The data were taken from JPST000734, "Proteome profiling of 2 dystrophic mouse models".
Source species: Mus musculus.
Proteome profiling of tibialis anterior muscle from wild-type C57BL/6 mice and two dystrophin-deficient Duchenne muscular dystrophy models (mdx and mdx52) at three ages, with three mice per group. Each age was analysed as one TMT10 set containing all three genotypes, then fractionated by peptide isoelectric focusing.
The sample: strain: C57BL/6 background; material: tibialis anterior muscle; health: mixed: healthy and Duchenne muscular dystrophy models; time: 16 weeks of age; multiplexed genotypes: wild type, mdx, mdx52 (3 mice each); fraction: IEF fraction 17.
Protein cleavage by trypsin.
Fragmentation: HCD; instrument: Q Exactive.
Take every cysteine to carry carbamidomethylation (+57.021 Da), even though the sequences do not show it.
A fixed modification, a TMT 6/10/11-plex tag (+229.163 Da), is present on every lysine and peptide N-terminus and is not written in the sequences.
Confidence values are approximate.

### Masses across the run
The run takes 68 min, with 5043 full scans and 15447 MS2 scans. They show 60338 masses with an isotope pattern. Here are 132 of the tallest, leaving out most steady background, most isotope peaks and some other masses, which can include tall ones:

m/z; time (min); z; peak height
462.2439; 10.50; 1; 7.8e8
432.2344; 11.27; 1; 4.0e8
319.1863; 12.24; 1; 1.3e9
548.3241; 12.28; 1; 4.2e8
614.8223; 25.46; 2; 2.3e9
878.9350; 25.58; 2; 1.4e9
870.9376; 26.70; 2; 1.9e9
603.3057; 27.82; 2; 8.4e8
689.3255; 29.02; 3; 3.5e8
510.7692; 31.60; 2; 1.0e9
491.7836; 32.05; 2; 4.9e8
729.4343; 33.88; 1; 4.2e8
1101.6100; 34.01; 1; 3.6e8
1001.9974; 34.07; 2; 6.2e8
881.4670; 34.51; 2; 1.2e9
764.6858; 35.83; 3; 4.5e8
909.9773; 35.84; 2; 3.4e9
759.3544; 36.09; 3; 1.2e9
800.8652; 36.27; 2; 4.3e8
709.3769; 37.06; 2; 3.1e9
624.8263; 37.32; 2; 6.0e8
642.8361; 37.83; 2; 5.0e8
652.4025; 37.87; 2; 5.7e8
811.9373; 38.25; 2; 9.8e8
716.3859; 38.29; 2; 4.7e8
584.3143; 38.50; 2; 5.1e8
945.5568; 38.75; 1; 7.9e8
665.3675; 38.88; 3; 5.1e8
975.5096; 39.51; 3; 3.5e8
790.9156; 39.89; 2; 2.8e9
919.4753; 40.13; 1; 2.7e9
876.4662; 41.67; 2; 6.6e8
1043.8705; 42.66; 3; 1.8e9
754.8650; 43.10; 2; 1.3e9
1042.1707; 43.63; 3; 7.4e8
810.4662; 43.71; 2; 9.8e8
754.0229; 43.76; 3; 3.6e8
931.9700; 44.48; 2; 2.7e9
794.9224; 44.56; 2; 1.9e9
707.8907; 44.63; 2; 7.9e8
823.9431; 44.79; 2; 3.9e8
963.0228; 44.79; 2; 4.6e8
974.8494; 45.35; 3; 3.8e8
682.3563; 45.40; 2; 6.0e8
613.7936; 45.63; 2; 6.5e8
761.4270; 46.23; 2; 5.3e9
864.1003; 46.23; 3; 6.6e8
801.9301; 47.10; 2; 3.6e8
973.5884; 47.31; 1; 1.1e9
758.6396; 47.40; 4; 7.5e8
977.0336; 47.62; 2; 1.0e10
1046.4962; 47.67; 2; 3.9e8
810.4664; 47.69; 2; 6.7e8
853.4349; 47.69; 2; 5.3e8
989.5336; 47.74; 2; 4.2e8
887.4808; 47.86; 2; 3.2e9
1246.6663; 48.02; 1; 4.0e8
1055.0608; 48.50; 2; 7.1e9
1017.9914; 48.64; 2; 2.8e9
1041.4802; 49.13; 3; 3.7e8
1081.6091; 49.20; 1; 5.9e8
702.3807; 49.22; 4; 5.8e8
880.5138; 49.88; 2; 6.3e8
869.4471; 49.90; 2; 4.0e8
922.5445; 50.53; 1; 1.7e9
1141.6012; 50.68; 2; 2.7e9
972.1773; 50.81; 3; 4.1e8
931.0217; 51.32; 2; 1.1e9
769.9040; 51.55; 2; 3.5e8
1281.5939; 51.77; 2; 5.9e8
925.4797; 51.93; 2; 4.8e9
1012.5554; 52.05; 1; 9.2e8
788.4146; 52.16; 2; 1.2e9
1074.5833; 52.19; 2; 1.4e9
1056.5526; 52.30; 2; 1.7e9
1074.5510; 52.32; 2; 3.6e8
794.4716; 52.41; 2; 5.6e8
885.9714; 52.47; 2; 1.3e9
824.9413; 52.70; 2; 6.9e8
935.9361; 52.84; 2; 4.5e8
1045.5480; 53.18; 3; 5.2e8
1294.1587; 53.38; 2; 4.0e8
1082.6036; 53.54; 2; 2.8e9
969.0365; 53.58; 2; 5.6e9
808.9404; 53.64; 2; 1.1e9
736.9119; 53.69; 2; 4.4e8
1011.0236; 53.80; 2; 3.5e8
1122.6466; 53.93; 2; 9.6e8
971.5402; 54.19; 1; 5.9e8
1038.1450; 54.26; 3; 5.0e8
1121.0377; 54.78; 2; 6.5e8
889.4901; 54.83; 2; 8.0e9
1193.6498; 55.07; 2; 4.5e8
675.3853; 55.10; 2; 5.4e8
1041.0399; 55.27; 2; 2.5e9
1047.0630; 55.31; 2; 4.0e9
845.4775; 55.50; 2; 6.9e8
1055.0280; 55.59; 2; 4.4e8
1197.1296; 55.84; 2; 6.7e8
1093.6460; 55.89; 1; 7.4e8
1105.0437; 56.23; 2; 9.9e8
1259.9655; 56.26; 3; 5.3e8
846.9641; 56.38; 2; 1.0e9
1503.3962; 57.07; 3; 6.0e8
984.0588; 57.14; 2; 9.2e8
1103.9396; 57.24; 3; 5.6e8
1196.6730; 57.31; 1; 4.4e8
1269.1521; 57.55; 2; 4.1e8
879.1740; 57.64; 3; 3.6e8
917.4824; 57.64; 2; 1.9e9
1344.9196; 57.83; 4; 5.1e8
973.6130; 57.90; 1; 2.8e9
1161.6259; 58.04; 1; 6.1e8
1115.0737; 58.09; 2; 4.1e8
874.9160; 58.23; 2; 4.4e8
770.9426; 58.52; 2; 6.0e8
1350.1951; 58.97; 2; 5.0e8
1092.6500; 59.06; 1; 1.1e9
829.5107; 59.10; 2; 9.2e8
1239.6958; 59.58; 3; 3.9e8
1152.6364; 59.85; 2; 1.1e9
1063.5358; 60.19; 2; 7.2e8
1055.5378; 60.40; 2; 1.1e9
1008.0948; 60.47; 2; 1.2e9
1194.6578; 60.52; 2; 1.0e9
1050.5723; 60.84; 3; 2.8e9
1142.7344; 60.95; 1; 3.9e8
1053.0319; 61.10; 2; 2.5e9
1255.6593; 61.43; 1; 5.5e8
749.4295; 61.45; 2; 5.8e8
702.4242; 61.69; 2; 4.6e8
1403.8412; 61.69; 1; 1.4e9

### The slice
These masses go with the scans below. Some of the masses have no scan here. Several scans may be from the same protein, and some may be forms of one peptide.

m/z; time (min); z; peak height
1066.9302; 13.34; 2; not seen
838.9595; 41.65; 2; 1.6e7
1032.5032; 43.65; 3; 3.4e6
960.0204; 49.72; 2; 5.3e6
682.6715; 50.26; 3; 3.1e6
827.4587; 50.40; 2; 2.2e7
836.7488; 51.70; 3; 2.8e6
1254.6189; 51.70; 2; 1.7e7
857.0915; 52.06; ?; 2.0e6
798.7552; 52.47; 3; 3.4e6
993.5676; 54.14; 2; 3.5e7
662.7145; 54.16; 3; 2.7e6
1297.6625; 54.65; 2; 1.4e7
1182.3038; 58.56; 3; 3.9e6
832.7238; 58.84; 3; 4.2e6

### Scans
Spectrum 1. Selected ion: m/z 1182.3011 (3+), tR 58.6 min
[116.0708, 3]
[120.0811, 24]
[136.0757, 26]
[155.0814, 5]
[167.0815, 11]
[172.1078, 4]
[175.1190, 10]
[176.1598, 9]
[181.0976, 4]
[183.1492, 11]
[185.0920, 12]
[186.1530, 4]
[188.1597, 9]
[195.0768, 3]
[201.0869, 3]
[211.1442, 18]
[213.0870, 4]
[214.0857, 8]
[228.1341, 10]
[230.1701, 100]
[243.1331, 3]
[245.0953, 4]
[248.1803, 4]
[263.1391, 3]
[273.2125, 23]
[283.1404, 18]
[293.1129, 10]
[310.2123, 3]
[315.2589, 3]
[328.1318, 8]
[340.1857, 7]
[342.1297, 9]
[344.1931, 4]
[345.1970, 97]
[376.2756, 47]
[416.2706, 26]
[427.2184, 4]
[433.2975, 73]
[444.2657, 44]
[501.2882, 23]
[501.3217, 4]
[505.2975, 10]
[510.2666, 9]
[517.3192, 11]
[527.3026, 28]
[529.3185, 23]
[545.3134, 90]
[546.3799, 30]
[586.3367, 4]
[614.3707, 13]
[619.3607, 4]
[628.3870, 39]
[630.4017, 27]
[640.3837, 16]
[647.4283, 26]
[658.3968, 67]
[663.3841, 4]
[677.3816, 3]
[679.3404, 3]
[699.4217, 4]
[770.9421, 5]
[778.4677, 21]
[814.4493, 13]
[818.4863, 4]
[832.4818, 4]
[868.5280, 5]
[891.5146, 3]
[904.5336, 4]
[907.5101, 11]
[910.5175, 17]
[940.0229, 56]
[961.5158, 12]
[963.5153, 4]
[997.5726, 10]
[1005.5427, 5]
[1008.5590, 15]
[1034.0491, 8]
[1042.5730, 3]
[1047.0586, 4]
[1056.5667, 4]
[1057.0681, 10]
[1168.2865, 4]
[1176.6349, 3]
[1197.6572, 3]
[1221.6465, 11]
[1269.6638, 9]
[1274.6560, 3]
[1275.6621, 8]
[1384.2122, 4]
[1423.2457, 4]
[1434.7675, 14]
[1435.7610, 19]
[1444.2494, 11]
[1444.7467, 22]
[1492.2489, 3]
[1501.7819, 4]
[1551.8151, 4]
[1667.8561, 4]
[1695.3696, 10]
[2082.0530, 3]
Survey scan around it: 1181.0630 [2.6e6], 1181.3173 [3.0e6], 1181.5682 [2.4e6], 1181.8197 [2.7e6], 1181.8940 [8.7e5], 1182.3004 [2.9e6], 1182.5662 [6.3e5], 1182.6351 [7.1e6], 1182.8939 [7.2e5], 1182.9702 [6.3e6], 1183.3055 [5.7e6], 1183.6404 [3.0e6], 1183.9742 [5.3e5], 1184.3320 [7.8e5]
Assignment: DVTLPLEAERPLVTDMTPSLETEMTLGK
Reliability: 99%
Protein: Microtubule-associated protein 4 (Map4, P27546)
Annotation: 376.28 is y1 +K; 433.30 is y2 +G; 546.38 is y3 +L; 647.43 is y4 +T; 778.47 is y5 +M; 907.51 is y6 +E; 1008.56 is y7 +T; 1434.77 is y11; 1274.66 is y21^2; 1444.25 is y24^2 +PLE; 345.20 is b1 +D; 444.27 is b2 +V; 545.31 is b3 +T; 658.40 is b4 +L; 868.53 is b6 +PL; 997.57 is b7 +E; 1197.66 is b9 +AE; 677.38 is b10^2 +R; 940.02 is b15^2; 1005.54 is b16^2 +M; 1384.21 is b23^2; 630.40 is y4-17; 527.30 is b3-18; 640.38 is b4-18; 1047.06 is b17-18^2; 416.27 is a2; 517.32 is a3; 1176.63 is prec-17^3; 167.08 is int(PS-18); 183.15 is int(LP-28); 185.09 is int(PS); 201.09 is int(EA); 211.14 is int(LP); 243.13 is int(LE); 310.21 is int(PLV); 340.19 is int(PLE); 427.22 is int(PSLE); 230.17 is whole tag; 1435.76 is y11 13C; 1444.75 is y24^2 13C

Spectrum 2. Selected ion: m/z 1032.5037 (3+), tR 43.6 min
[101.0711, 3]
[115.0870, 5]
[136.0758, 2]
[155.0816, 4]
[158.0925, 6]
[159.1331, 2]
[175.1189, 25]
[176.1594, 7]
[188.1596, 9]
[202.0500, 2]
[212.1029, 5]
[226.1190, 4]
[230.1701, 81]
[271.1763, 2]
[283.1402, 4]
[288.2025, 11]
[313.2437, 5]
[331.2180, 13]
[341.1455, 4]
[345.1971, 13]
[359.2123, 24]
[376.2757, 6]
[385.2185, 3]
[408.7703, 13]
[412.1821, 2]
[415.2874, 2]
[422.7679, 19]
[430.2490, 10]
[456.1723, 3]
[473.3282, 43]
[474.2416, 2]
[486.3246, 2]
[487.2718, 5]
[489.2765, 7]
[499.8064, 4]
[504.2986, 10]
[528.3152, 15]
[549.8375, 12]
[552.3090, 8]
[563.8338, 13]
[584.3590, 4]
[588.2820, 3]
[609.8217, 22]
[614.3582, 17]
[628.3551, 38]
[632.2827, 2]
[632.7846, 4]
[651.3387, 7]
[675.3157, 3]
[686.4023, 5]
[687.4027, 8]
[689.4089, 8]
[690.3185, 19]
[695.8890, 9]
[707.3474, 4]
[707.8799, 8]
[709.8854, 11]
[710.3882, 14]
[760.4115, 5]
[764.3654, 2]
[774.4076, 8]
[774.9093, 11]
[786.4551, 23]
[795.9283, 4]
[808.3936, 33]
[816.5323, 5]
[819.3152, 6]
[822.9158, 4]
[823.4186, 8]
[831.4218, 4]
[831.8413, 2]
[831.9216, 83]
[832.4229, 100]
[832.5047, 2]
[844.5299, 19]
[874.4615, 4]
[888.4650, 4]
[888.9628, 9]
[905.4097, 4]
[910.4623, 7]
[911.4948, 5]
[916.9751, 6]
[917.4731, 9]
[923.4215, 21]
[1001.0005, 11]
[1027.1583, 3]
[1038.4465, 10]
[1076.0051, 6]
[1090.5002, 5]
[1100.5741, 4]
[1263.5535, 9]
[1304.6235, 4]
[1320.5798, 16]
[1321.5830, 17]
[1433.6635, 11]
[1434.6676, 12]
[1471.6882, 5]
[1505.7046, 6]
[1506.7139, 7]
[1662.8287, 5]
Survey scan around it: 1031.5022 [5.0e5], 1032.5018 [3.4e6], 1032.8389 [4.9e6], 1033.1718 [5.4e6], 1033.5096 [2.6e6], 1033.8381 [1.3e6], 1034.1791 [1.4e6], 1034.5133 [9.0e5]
Assignment: EAGKPGGAEYEDIGPQDDTW(+31.99)SNLR
Reliability: 90%
Protein: Immunoglobulin-like and fibronectin type III domain-containing protein 1 (Igfn1, Q3KNY0)
Annotation: 175.12 is y1 +R; 288.20 is y2 +L; 489.28 is y4 +SN; 707.35 is y5 +W(+31.99); 808.39 is y6 +T; 923.42 is y7 +D; 1038.45 is y8 +D; 1263.55 is y10 +PQ; 632.28 is y10^2; 1320.58 is y11 +G; 1433.66 is y12 +I; 359.21 is b1 +E; 430.25 is b2 +A; 487.27 is b3 +G; 844.53 is b4 +K; 422.77 is b4^2; 499.81 is b6^2 +PG; 528.32 is b7^2 +G; 563.83 is b8^2 +A; 628.36 is b9^2 +E; 709.89 is b10^2 +Y; 774.41 is b11^2 +E; 1662.83 is b12 +D; 831.92 is b12^2; 888.47 is b13^2 +I; 916.98 is b14^2 +G; 158.09 is y1-17; 271.18 is y2-17; 385.22 is y3-17; 690.32 is y5-17; 905.41 is y7-18; 822.92 is b12-18^2; 331.22 is a1; 816.53 is a4; 155.08 is int(PG); 212.10 is int(PGG); 226.12 is int(PQ); 283.14 is int(GPQ); 341.15 is int(PQD); 412.18 is int(PGGAE); 415.29 is int(GK); 456.17 is int(PQDD); 486.32 is int(AGK); 101.07 is immonium Q; 136.08 is immonium Y; 230.17 is whole tag; 710.39 is b10^2 13C; 774.91 is b11^2 13C; 823.42 is b12-18^2 13C; 832.42 is b12^2 13C; 917.47 is b14^2 13C; 1321.58 is y11 13C; 1434.67 is y12 13C

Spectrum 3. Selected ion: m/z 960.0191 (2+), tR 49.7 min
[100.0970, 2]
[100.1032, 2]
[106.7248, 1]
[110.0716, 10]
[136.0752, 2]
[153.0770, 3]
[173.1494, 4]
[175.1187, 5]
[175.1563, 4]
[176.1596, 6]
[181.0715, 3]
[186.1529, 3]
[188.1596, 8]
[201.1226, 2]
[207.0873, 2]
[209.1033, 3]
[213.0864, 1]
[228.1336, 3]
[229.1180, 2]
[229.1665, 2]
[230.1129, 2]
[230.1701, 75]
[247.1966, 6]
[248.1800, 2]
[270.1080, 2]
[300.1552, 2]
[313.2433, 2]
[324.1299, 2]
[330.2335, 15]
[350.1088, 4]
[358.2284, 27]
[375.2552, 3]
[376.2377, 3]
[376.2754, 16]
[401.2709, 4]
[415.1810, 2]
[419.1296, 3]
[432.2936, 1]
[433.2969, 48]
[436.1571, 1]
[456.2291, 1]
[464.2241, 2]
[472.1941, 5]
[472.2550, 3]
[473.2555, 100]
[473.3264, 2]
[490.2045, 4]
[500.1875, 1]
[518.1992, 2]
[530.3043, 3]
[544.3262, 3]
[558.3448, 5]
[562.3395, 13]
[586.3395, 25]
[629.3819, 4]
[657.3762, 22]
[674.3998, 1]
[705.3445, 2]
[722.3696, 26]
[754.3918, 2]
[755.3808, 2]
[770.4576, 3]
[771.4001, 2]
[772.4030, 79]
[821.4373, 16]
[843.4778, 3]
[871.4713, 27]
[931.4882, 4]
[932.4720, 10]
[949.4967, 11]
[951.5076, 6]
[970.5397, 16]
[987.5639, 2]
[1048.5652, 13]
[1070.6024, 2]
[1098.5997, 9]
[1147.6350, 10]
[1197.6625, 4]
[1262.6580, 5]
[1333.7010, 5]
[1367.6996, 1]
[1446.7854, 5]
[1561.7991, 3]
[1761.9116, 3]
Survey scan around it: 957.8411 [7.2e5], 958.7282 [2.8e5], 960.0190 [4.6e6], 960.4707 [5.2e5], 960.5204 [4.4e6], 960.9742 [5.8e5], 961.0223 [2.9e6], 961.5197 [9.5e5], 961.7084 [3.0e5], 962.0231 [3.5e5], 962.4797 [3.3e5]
Assignment: QDLADVVQVCEGK
Reliability: 99%
Protein: Cytoplasmic dynein 1 heavy chain 1 (Dync1h1, Q9JHU4)
Annotation: 376.28 is y1 +K; 433.30 is y2 +G; 562.34 is y3 +E; 722.37 is y4 +C; 821.44 is y5 +V; 949.50 is y6 +Q; 1048.57 is y7 +V; 1147.64 is y8 +V; 1262.66 is y9 +D; 1333.70 is y10 +A; 1446.79 is y11 +L; 1561.80 is y12 +D; 358.23 is b1 +Q; 473.26 is b2 +D; 586.34 is b3 +L; 657.38 is b4 +A; 772.40 is b5 +D; 871.47 is b6 +V; 970.54 is b7 +V; 1098.60 is b8 +Q; 1197.66 is b9 +V; 544.33 is y3-18; 705.34 is y4-17; 931.49 is y6-18; 932.47 is y6-17; 456.23 is b2-17; 754.39 is b5-18; 755.38 is b5-17; 330.23 is a1; 558.34 is a3; 629.38 is a4; 843.48 is a6; 1070.60 is a8; 951.51 is prec-17^2; 201.12 is int(DL-28); 228.13 is int(VQ); 229.12 is int(DL); 300.16 is int(DLA); 415.18 is int(DLAD); 230.17 is whole tag

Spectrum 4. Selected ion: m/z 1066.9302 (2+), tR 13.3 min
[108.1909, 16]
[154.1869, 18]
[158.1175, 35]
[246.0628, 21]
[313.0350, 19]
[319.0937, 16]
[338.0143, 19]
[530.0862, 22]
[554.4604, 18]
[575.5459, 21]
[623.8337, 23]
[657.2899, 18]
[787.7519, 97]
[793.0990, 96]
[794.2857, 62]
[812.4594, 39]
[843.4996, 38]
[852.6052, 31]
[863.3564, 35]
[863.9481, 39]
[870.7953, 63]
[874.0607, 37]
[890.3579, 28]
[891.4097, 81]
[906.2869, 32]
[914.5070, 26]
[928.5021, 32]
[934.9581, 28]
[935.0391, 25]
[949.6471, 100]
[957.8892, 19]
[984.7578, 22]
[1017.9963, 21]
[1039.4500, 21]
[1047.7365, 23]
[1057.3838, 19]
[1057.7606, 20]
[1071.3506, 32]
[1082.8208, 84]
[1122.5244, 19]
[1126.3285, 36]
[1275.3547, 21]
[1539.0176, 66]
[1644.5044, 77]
Assignment: unknown

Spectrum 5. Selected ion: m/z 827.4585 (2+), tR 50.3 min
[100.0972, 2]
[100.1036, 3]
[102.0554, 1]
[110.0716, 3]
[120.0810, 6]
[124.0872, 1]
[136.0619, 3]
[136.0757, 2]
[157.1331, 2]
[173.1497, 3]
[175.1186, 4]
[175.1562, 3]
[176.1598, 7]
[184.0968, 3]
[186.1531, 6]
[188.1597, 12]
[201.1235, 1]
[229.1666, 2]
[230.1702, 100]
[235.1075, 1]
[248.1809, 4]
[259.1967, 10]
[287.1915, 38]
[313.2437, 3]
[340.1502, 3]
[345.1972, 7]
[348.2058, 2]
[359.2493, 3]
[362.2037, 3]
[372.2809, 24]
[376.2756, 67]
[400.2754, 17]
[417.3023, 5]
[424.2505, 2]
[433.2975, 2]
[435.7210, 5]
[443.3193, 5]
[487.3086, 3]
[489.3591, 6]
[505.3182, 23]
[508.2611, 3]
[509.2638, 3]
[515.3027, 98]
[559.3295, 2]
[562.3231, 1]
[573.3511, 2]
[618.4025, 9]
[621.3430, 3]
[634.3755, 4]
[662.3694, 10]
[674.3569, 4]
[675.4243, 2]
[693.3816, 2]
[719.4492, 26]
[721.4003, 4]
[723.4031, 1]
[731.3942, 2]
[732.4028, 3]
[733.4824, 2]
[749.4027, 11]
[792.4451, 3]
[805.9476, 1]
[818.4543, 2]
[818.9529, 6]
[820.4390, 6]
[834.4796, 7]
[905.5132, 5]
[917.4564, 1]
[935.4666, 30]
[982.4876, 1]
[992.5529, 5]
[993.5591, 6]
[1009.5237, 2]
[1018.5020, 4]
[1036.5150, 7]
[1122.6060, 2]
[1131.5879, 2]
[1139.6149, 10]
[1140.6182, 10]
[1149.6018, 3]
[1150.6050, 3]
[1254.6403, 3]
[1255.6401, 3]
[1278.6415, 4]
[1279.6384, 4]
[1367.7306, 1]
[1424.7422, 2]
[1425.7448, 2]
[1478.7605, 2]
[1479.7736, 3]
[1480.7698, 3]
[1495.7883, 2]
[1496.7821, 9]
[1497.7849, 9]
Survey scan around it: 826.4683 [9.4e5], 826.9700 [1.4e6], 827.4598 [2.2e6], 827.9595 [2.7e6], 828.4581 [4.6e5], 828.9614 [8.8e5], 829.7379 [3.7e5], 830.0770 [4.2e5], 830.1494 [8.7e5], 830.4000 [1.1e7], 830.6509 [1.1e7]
Assignment: GIDFSADTIEK
Reliability: 99%
Protein: Cerebral dopamine neurotrophic factor (Cdnf, Q8CC36)
Annotation: 376.28 is y1 +K; 505.32 is y2 +E; 618.40 is y3 +I; 719.45 is y4 +T; 834.48 is y5 +D; 905.51 is y6 +A; 992.55 is y7 +S; 1139.61 is y8 +F; 1254.64 is y9 +D; 1367.73 is y10 +I; 287.19 is b1 +G; 400.28 is b2 +I; 515.30 is b3 +D; 662.37 is b4 +F; 749.40 is b5 +S; 820.44 is b6 +A; 935.47 is b7 +D; 1036.52 is b8 +T; 1149.60 is b9 +I; 1278.64 is b10 +E; 359.25 is y1-17; 731.39 is b5-18; 917.46 is b7-18; 1018.50 is b8-18; 1131.59 is b9-18; 259.20 is a1; 372.28 is a2; 487.31 is a3; 634.38 is a4; 792.45 is a6; 818.45 is prec-18^2; 818.95 is prec-17^2; 235.11 is int(FS); 102.06 is immonium E; 120.08 is immonium F; 230.17 is whole tag; 993.56 is y7 13C; 1140.62 is y8 13C; 1150.61 is b9 13C; 1255.64 is y9 13C; 1279.64 is b10 13C

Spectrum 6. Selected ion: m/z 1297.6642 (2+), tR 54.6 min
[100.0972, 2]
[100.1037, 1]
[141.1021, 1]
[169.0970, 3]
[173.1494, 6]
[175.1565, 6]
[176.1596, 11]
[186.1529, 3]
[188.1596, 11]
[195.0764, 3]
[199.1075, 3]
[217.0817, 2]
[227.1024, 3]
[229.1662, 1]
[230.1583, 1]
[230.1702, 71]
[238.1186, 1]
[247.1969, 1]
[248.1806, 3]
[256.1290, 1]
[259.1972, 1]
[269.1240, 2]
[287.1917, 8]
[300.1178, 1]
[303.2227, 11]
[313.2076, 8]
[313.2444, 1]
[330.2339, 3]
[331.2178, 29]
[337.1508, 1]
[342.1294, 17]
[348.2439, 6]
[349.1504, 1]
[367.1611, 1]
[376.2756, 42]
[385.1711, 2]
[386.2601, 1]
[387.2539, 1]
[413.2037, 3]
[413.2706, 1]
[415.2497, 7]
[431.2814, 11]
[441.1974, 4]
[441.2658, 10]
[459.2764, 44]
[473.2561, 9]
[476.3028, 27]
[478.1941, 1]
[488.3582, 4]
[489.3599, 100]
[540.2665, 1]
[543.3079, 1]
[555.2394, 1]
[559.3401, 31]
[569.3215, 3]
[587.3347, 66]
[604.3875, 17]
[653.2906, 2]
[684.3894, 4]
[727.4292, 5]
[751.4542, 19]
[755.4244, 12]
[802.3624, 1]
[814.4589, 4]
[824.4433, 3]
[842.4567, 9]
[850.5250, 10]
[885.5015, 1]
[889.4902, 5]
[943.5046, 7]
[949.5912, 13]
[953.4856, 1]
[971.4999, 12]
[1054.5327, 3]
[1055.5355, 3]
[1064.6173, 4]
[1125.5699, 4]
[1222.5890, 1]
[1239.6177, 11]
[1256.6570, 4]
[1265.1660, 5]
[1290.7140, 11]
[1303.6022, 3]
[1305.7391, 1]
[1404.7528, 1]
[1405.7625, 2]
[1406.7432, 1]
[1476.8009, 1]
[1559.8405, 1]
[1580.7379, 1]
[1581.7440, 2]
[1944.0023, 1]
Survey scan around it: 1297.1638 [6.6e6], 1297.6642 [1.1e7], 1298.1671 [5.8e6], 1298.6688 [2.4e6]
Assignment: TQQPASEM(+15.99)ANPEDVVFDLK isolated at M+1
Reliability: 99%
Protein: Isoform 3 of Titin (Ttn, A2ASS6-3)
Annotation: 376.28 is y1 +K; 489.36 is y2 +L; 604.39 is y3 +D; 751.45 is y4 +F; 850.53 is y5 +V; 949.59 is y6 +V; 1064.62 is y7 +D; 1290.71 is y9 +PE; 1404.75 is y10 +N; 331.22 is b1 +T; 459.28 is b2 +Q; 587.33 is b3 +Q; 684.39 is b4 +P; 755.42 is b5 +A; 842.46 is b6 +S; 971.50 is b7 +E; 441.27 is b2-18; 569.32 is b3-18; 824.44 is b6-18; 953.49 is b7-18; 1054.53 is b8-64; 1125.57 is b9-64; 1239.62 is b10-64; 1580.74 is b13-64; 303.22 is a1; 431.28 is a2; 559.34 is a3; 727.43 is a5; 814.46 is a6; 943.50 is a7; 1265.17 is prec-64^2; 141.10 is int(PA-28); 169.10 is int(PA); 199.11 is int(PE-28); 217.08 is int(SE); 227.10 is int(PE); 238.12 is int(PAS-18); 256.13 is int(PAS); 342.13 is int(PED); 385.17 is int(PASE); 441.20 is int(PEDV); 540.27 is int(PEDVV); 230.17 is whole tag; 1055.54 is b8-64 13C; 1405.76 is y10 13C; 1581.74 is b13-64 13C

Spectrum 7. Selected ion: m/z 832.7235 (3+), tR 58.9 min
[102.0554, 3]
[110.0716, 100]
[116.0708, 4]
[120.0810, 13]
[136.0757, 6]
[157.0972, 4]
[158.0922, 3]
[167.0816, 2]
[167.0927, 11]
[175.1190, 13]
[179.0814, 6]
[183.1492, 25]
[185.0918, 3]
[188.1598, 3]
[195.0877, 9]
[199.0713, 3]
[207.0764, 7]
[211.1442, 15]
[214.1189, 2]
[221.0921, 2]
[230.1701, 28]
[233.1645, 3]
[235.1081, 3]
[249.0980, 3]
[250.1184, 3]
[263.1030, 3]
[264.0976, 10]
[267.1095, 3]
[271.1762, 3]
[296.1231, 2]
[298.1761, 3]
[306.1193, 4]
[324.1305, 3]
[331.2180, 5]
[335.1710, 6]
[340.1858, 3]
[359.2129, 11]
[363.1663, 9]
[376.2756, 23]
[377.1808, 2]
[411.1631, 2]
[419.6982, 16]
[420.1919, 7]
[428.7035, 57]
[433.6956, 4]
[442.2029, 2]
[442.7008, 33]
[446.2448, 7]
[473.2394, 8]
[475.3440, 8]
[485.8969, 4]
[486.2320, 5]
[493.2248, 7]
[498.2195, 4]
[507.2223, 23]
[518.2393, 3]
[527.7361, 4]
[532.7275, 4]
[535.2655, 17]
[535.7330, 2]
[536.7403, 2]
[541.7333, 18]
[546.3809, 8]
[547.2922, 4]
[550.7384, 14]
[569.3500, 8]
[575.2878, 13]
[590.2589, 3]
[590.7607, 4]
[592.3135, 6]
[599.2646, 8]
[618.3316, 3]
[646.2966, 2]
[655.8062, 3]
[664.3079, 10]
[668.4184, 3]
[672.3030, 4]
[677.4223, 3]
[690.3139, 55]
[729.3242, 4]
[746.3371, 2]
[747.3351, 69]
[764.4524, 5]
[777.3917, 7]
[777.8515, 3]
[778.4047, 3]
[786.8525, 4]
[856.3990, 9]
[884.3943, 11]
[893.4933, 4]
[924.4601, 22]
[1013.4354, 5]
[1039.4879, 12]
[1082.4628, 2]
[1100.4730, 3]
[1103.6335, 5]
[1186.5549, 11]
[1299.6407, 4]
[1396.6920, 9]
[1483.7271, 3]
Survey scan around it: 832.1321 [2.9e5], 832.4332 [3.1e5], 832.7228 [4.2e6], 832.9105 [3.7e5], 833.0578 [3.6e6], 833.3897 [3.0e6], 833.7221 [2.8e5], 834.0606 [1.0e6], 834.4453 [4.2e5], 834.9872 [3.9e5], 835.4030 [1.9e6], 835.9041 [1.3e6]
Assignment: ESEDGHESPLFDFIESCLR
Reliability: 99%
Protein: Coatomer subunit gamma-2 (Copg2, Q9QXK3)
Annotation: 175.12 is y1 +R; 535.27 is y4 +SCL; 664.31 is y5 +E; 777.39 is y6 +I; 924.46 is y7 +F; 1039.49 is y8 +D; 1186.55 is y9 +F; 1299.64 is y10 +L; 1396.69 is y11 +P; 1483.73 is y12 +S; 359.21 is b1 +E; 446.24 is b2 +S; 575.29 is b3 +E; 690.31 is b4 +D; 747.34 is b5 +G; 884.39 is b6 +H; 442.70 is b6^2; 1013.44 is b7 +E; 507.22 is b7^2; 1100.47 is b8 +S; 550.74 is b8^2; 599.26 is b9^2 +P; 655.81 is b10^2 +L; 786.85 is b12^2 +FD; 158.09 is y1-17; 271.18 is y2-17; 518.24 is y4-17; 646.30 is y5-18; 672.30 is b4-18; 729.32 is b5-18; 433.70 is b6-18^2; 498.22 is b7-18^2; 1082.46 is b8-18; 541.73 is b8-18^2; 590.26 is b9-18^2; 777.85 is b12-18^2; 331.22 is a1; 547.29 is a3; 856.40 is a6; 157.10 is int(SP-28); 167.08 is int(SP-18); 167.09 is int(GH-28); 183.15 is int(PL-28); 185.09 is int(SP); 195.09 is int(GH); 211.14 is int(PL); 235.11 is int(FD-28); 249.10 is int(HE-18); 263.10 is int(FD); 267.11 is int(HE); 298.18 is int(SPL); 306.12 is int(GHE-18); 324.13 is int(GHE); 411.16 is int(GHES); 473.24 is int(PLFD); 102.06 is immonium E; 110.07 is immonium H; 120.08 is immonium F; 230.17 is whole tag

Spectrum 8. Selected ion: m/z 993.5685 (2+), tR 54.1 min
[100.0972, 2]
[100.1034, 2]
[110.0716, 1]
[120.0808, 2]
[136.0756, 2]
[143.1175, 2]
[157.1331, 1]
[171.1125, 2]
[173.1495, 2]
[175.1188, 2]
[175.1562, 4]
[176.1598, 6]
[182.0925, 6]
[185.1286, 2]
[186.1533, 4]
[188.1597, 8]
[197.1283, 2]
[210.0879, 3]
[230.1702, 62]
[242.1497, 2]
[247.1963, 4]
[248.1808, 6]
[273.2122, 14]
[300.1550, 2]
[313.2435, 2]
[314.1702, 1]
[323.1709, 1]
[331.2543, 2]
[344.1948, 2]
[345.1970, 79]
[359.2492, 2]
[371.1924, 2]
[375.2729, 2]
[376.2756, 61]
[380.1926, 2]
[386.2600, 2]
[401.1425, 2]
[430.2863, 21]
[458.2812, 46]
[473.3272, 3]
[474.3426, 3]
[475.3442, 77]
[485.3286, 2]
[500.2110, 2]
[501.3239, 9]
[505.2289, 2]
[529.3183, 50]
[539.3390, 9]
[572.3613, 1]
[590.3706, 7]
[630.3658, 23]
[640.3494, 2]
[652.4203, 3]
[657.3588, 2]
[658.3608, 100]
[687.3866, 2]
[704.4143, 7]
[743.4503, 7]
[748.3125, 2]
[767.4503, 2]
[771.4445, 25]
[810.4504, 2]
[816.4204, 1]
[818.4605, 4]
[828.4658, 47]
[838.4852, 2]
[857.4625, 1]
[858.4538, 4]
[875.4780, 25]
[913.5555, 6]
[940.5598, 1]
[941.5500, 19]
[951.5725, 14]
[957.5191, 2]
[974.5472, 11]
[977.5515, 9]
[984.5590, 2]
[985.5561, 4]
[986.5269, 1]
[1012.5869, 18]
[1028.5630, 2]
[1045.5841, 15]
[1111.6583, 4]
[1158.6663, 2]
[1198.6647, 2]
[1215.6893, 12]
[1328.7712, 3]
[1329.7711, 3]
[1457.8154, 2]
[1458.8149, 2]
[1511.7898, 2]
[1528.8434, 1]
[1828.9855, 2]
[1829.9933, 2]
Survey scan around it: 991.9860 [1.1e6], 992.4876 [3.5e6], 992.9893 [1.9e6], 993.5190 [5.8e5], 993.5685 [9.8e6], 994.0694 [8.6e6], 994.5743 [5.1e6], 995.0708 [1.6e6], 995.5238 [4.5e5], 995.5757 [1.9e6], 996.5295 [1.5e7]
Assignment: DLAEIGIAVGNNDVK
Reliability: 99%
Protein: Kinesin-1 heavy chain (Kif5b, Q61768)
Annotation: 376.28 is y1 +K; 475.34 is y2 +V; 590.37 is y3 +D; 704.41 is y4 +N; 818.46 is y5 +N; 875.48 is y6 +G; 974.55 is y7 +V; 1045.58 is y8 +A; 1158.67 is y9 +I; 1215.69 is y10 +G; 1328.77 is y11 +I; 1457.82 is y12 +E; 1528.84 is y13 +A; 345.20 is b1 +D; 458.28 is b2 +L; 529.32 is b3 +A; 658.36 is b4 +E; 771.44 is b5 +I; 828.47 is b6 +G; 941.55 is b7 +I; 1012.59 is b8 +A; 1111.66 is b9 +V; 1511.79 is b13; 359.25 is y1-17; 572.36 is y3-18; 687.39 is y4-17; 857.46 is y6-18; 858.45 is y6-17; 957.52 is y7-17; 1028.56 is y8-17; 1198.66 is y10-17; 640.35 is b4-18; 810.45 is b6-18; 430.29 is a2; 501.32 is a3; 630.37 is a4; 743.45 is a5; 913.56 is a7; 984.56 is prec-18^2; 143.12 is int(IG-28); 157.13 is int(LA-28); 171.11 is int(IG); 185.13 is int(LA); 242.15 is int(GIA); 300.16 is int(EIG); 314.17 is int(LAE); 371.19 is int(AEIG); 401.14 is int(GNND); 230.17 is whole tag; 1329.77 is y11 13C; 1458.81 is y12 13C

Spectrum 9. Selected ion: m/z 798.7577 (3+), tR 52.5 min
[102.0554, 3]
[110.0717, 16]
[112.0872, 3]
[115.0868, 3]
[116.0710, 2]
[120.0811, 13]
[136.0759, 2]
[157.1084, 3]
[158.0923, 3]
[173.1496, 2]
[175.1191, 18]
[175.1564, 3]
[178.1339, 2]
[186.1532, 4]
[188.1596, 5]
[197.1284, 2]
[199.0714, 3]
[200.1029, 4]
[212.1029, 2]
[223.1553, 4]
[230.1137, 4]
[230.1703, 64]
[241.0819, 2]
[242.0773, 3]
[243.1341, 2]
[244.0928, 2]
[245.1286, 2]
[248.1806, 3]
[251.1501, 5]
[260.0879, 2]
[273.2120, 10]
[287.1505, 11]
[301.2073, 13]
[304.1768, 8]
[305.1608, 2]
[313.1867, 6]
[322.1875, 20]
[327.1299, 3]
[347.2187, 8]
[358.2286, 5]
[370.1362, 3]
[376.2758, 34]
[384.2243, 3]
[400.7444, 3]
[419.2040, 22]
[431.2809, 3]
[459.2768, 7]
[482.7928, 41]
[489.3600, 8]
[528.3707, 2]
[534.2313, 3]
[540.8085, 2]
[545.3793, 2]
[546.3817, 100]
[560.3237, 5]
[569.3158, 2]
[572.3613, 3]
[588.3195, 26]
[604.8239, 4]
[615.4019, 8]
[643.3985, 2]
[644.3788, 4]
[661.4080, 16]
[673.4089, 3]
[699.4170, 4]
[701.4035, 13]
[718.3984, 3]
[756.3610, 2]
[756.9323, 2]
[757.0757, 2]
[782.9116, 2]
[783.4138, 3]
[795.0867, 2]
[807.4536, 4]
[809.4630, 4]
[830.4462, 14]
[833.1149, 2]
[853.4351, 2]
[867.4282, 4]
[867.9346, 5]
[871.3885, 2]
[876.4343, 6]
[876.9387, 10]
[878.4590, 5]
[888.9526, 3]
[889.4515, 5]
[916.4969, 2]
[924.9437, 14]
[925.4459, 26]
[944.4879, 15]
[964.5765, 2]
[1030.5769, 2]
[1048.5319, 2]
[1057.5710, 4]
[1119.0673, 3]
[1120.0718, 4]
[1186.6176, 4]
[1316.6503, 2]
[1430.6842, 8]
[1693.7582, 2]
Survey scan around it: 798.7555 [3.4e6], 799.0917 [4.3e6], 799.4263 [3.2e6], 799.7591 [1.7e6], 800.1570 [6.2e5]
Assignment: AGTQ(+0.98)IENIEEDFRDGLK
Reliability: 99%
Protein: Alpha-actinin-1 (Actn1, Q7TPR4)
Annotation: 376.28 is y1 +K; 489.36 is y2 +L; 546.38 is y3 +G; 661.41 is y4 +D; 964.58 is y6 +FR; 482.79 is y6^2; 604.82 is y8^2 +ED; 782.91 is y11^2 +NIE; 301.21 is b1 +A; 358.23 is b2 +G; 459.28 is b3 +T; 588.32 is b4 +Q(+0.98); 701.40 is b5 +I; 830.45 is b6 +E; 944.49 is b7 +N; 1057.57 is b8 +I; 1186.62 is b9 +E; 1430.68 is b11 +ED; 867.43 is b13^2 +FR; 924.94 is b14^2 +D; 528.37 is y3-18; 643.40 is y4-18; 644.38 is y4-17; 400.74 is y5-17^2; 273.21 is a1; 431.28 is a3; 560.32 is a4; 673.41 is a5; 916.50 is a7; 243.13 is int(Q(+0.98)I); 244.09 is int(EN); 304.18 is int(FR); 419.20 is int(DFR); 534.23 is int(DFRD); 102.06 is immonium E; 112.09 is immonium R-17; 120.08 is immonium F; 230.17 is whole tag; 783.41 is y11^2 13C; 867.93 is b13^2 13C; 925.45 is b14^2 13C

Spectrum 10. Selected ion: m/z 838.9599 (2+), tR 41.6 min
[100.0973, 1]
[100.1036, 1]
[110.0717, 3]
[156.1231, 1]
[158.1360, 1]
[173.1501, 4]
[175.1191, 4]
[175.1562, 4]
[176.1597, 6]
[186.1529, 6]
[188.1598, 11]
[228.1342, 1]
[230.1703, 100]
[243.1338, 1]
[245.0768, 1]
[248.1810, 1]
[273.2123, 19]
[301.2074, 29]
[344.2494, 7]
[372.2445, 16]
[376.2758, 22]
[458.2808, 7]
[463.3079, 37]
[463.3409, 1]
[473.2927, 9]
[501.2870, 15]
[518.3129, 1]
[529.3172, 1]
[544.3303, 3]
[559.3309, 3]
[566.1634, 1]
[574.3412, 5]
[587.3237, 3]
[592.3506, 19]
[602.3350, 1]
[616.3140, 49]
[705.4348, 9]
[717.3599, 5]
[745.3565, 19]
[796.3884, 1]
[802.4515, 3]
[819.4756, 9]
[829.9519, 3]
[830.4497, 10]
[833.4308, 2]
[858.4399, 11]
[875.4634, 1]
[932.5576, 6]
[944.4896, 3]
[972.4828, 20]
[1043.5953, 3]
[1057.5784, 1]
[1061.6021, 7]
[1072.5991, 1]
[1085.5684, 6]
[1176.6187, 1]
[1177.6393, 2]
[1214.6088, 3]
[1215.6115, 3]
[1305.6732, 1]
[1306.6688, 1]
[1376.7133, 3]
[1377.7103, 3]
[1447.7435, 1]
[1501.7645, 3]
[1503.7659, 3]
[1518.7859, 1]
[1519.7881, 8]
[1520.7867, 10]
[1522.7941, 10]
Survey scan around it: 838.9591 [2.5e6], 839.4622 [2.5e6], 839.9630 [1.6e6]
Assignment: AAEDELNIESK
Reliability: 99%
Protein: Mitochondrial inner membrane m-AAA protease component paraplegin (Spg7, Q3ULF4)
Annotation: 376.28 is y1 +K; 463.31 is y2 +S; 592.35 is y3 +E; 705.43 is y4 +I; 819.48 is y5 +N; 932.56 is y6 +L; 1061.60 is y7 +E; 1305.67 is y9 +ED; 1376.71 is y10 +A; 301.21 is b1 +A; 372.24 is b2 +A; 501.29 is b3 +E; 616.31 is b4 +D; 745.36 is b5 +E; 858.44 is b6 +L; 972.48 is b7 +N; 1085.57 is b8 +I; 1214.61 is b9 +E; 574.34 is y3-18; 802.45 is y5-17; 1043.60 is y7-18; 273.21 is a1; 344.25 is a2; 473.29 is a3; 717.36 is a5; 944.49 is a7; 1057.58 is a8; 829.95 is prec-18^2; 830.45 is prec-17^2; 228.13 is int(LN); 243.13 is int(EL); 245.08 is int(ED); 230.17 is whole tag; 1215.61 is b9 13C; 1306.67 is y9 13C; 1377.71 is y10 13C

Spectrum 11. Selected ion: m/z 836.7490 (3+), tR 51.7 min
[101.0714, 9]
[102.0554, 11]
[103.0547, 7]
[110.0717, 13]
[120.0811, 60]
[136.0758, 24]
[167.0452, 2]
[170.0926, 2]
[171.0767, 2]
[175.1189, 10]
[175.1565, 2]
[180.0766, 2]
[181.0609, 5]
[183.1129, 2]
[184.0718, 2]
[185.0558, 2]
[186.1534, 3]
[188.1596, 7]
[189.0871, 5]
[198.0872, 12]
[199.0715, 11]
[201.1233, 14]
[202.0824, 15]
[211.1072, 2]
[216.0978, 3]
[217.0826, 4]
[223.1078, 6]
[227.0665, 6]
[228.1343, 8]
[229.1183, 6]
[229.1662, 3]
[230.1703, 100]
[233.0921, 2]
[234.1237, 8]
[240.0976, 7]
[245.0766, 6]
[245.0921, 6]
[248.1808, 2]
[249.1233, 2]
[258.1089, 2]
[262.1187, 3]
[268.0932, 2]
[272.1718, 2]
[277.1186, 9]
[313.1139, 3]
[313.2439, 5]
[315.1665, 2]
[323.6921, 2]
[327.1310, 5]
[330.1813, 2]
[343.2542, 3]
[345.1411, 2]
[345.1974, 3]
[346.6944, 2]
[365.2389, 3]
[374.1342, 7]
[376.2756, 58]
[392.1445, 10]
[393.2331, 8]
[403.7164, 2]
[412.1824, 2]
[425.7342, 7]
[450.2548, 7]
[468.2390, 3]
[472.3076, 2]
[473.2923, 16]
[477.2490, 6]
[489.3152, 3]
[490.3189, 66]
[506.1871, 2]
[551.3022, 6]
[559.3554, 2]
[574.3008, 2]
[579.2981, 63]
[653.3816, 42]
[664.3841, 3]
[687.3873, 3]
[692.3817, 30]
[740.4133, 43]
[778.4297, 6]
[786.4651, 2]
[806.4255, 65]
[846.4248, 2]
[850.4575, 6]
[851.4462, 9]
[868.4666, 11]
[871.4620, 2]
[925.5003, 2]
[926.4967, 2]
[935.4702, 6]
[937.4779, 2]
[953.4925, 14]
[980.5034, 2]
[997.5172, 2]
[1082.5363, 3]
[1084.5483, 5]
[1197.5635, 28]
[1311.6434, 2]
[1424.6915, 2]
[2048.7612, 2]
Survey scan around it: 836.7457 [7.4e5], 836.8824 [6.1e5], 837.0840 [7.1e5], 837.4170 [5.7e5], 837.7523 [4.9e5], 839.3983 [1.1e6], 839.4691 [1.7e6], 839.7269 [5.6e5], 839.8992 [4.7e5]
Assignment: YGEINFEDLNSEQSYNK
Reliability: 99%
Protein: Retinol dehydrogenase 14 (Rdh14, Q9ERI6)
Annotation: 376.28 is y1 +K; 490.32 is y2 +N; 653.38 is y3 +Y; 740.41 is y4 +S; 868.47 is y5 +Q; 997.52 is y6 +E; 1084.55 is y7 +S; 393.23 is b1 +Y; 450.25 is b2 +G; 579.30 is b3 +E; 692.38 is b4 +I; 806.43 is b5 +N; 953.49 is b6 +F; 1082.54 is b7 +E; 1197.56 is b8 +D; 1424.69 is b10 +LN; 472.31 is y2-18; 473.29 is y2-17; 850.46 is y5-18; 851.45 is y5-17; 425.73 is y5-18^2; 365.24 is a1; 551.30 is a3; 664.38 is a4; 778.43 is a5; 925.50 is a6; 184.07 is int(NS-18); 189.09 is int(SE-28); 198.09 is int(QS-18); 199.07 is int(SE-18); 201.12 is int(DL-28); 202.08 is int(NS); 216.10 is int(QS); 217.08 is int(SE); 227.07 is int(ED-18); 228.13 is int(IN); 229.12 is int(DL); 234.12 is int(NF-28); 240.10 is int(EQ-18); 245.08 is int(ED); 249.12 is int(FE-28); 258.11 is int(EQ); 262.12 is int(NF); 277.12 is int(FE); 315.17 is int(LNS); 327.13 is int(SEQ-18); 345.14 is int(SEQ); 374.13 is int(FED-18); 392.14 is int(FED); 506.19 is int(NFED); 101.07 is immonium Q; 102.06 is immonium E; 120.08 is immonium F; 136.08 is immonium Y; 230.17 is whole tag; 926.50 is a6 13C

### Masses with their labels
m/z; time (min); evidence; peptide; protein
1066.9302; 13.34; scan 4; not assigned; -
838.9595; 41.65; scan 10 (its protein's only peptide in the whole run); AAEDELNIESK; Spg7 (rests on one peptide)
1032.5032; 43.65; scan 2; EAGKPGGAEYEDIGPQDDTW(+31.99)SNLR; Igfn1
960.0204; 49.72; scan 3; QDLADVVQVCEGK; Dync1h1
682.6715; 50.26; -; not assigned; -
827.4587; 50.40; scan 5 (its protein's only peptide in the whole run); GIDFSADTIEK; Cdnf (rests on one peptide)
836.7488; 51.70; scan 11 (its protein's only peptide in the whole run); YGEINFEDLNSEQSYNK; Rdh14 (rests on one peptide)
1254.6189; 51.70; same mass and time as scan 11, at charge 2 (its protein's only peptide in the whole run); YGEINFEDLNSEQSYNK; Rdh14 (rests on one peptide)
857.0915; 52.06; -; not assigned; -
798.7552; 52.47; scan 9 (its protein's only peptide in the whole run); AGTQ(+0.98)IENIEEDFRDGLK; Actn1 (rests on one peptide)
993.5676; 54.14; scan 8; DLAEIGIAVGNNDVK; Kif5b
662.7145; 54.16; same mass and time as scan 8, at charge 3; DLAEIGIAVGNNDVK; Kif5b
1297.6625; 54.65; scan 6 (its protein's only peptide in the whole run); TQQPASEM(+15.99)ANPEDVVFDLK isolated at M+1; Ttn (rests on one peptide)
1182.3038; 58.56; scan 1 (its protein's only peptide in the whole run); DVTLPLEAERPLVTDMTPSLETEMTLGK; Map4 (rests on one peptide)
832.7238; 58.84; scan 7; ESEDGHESPLFDFIESCLR; Copg2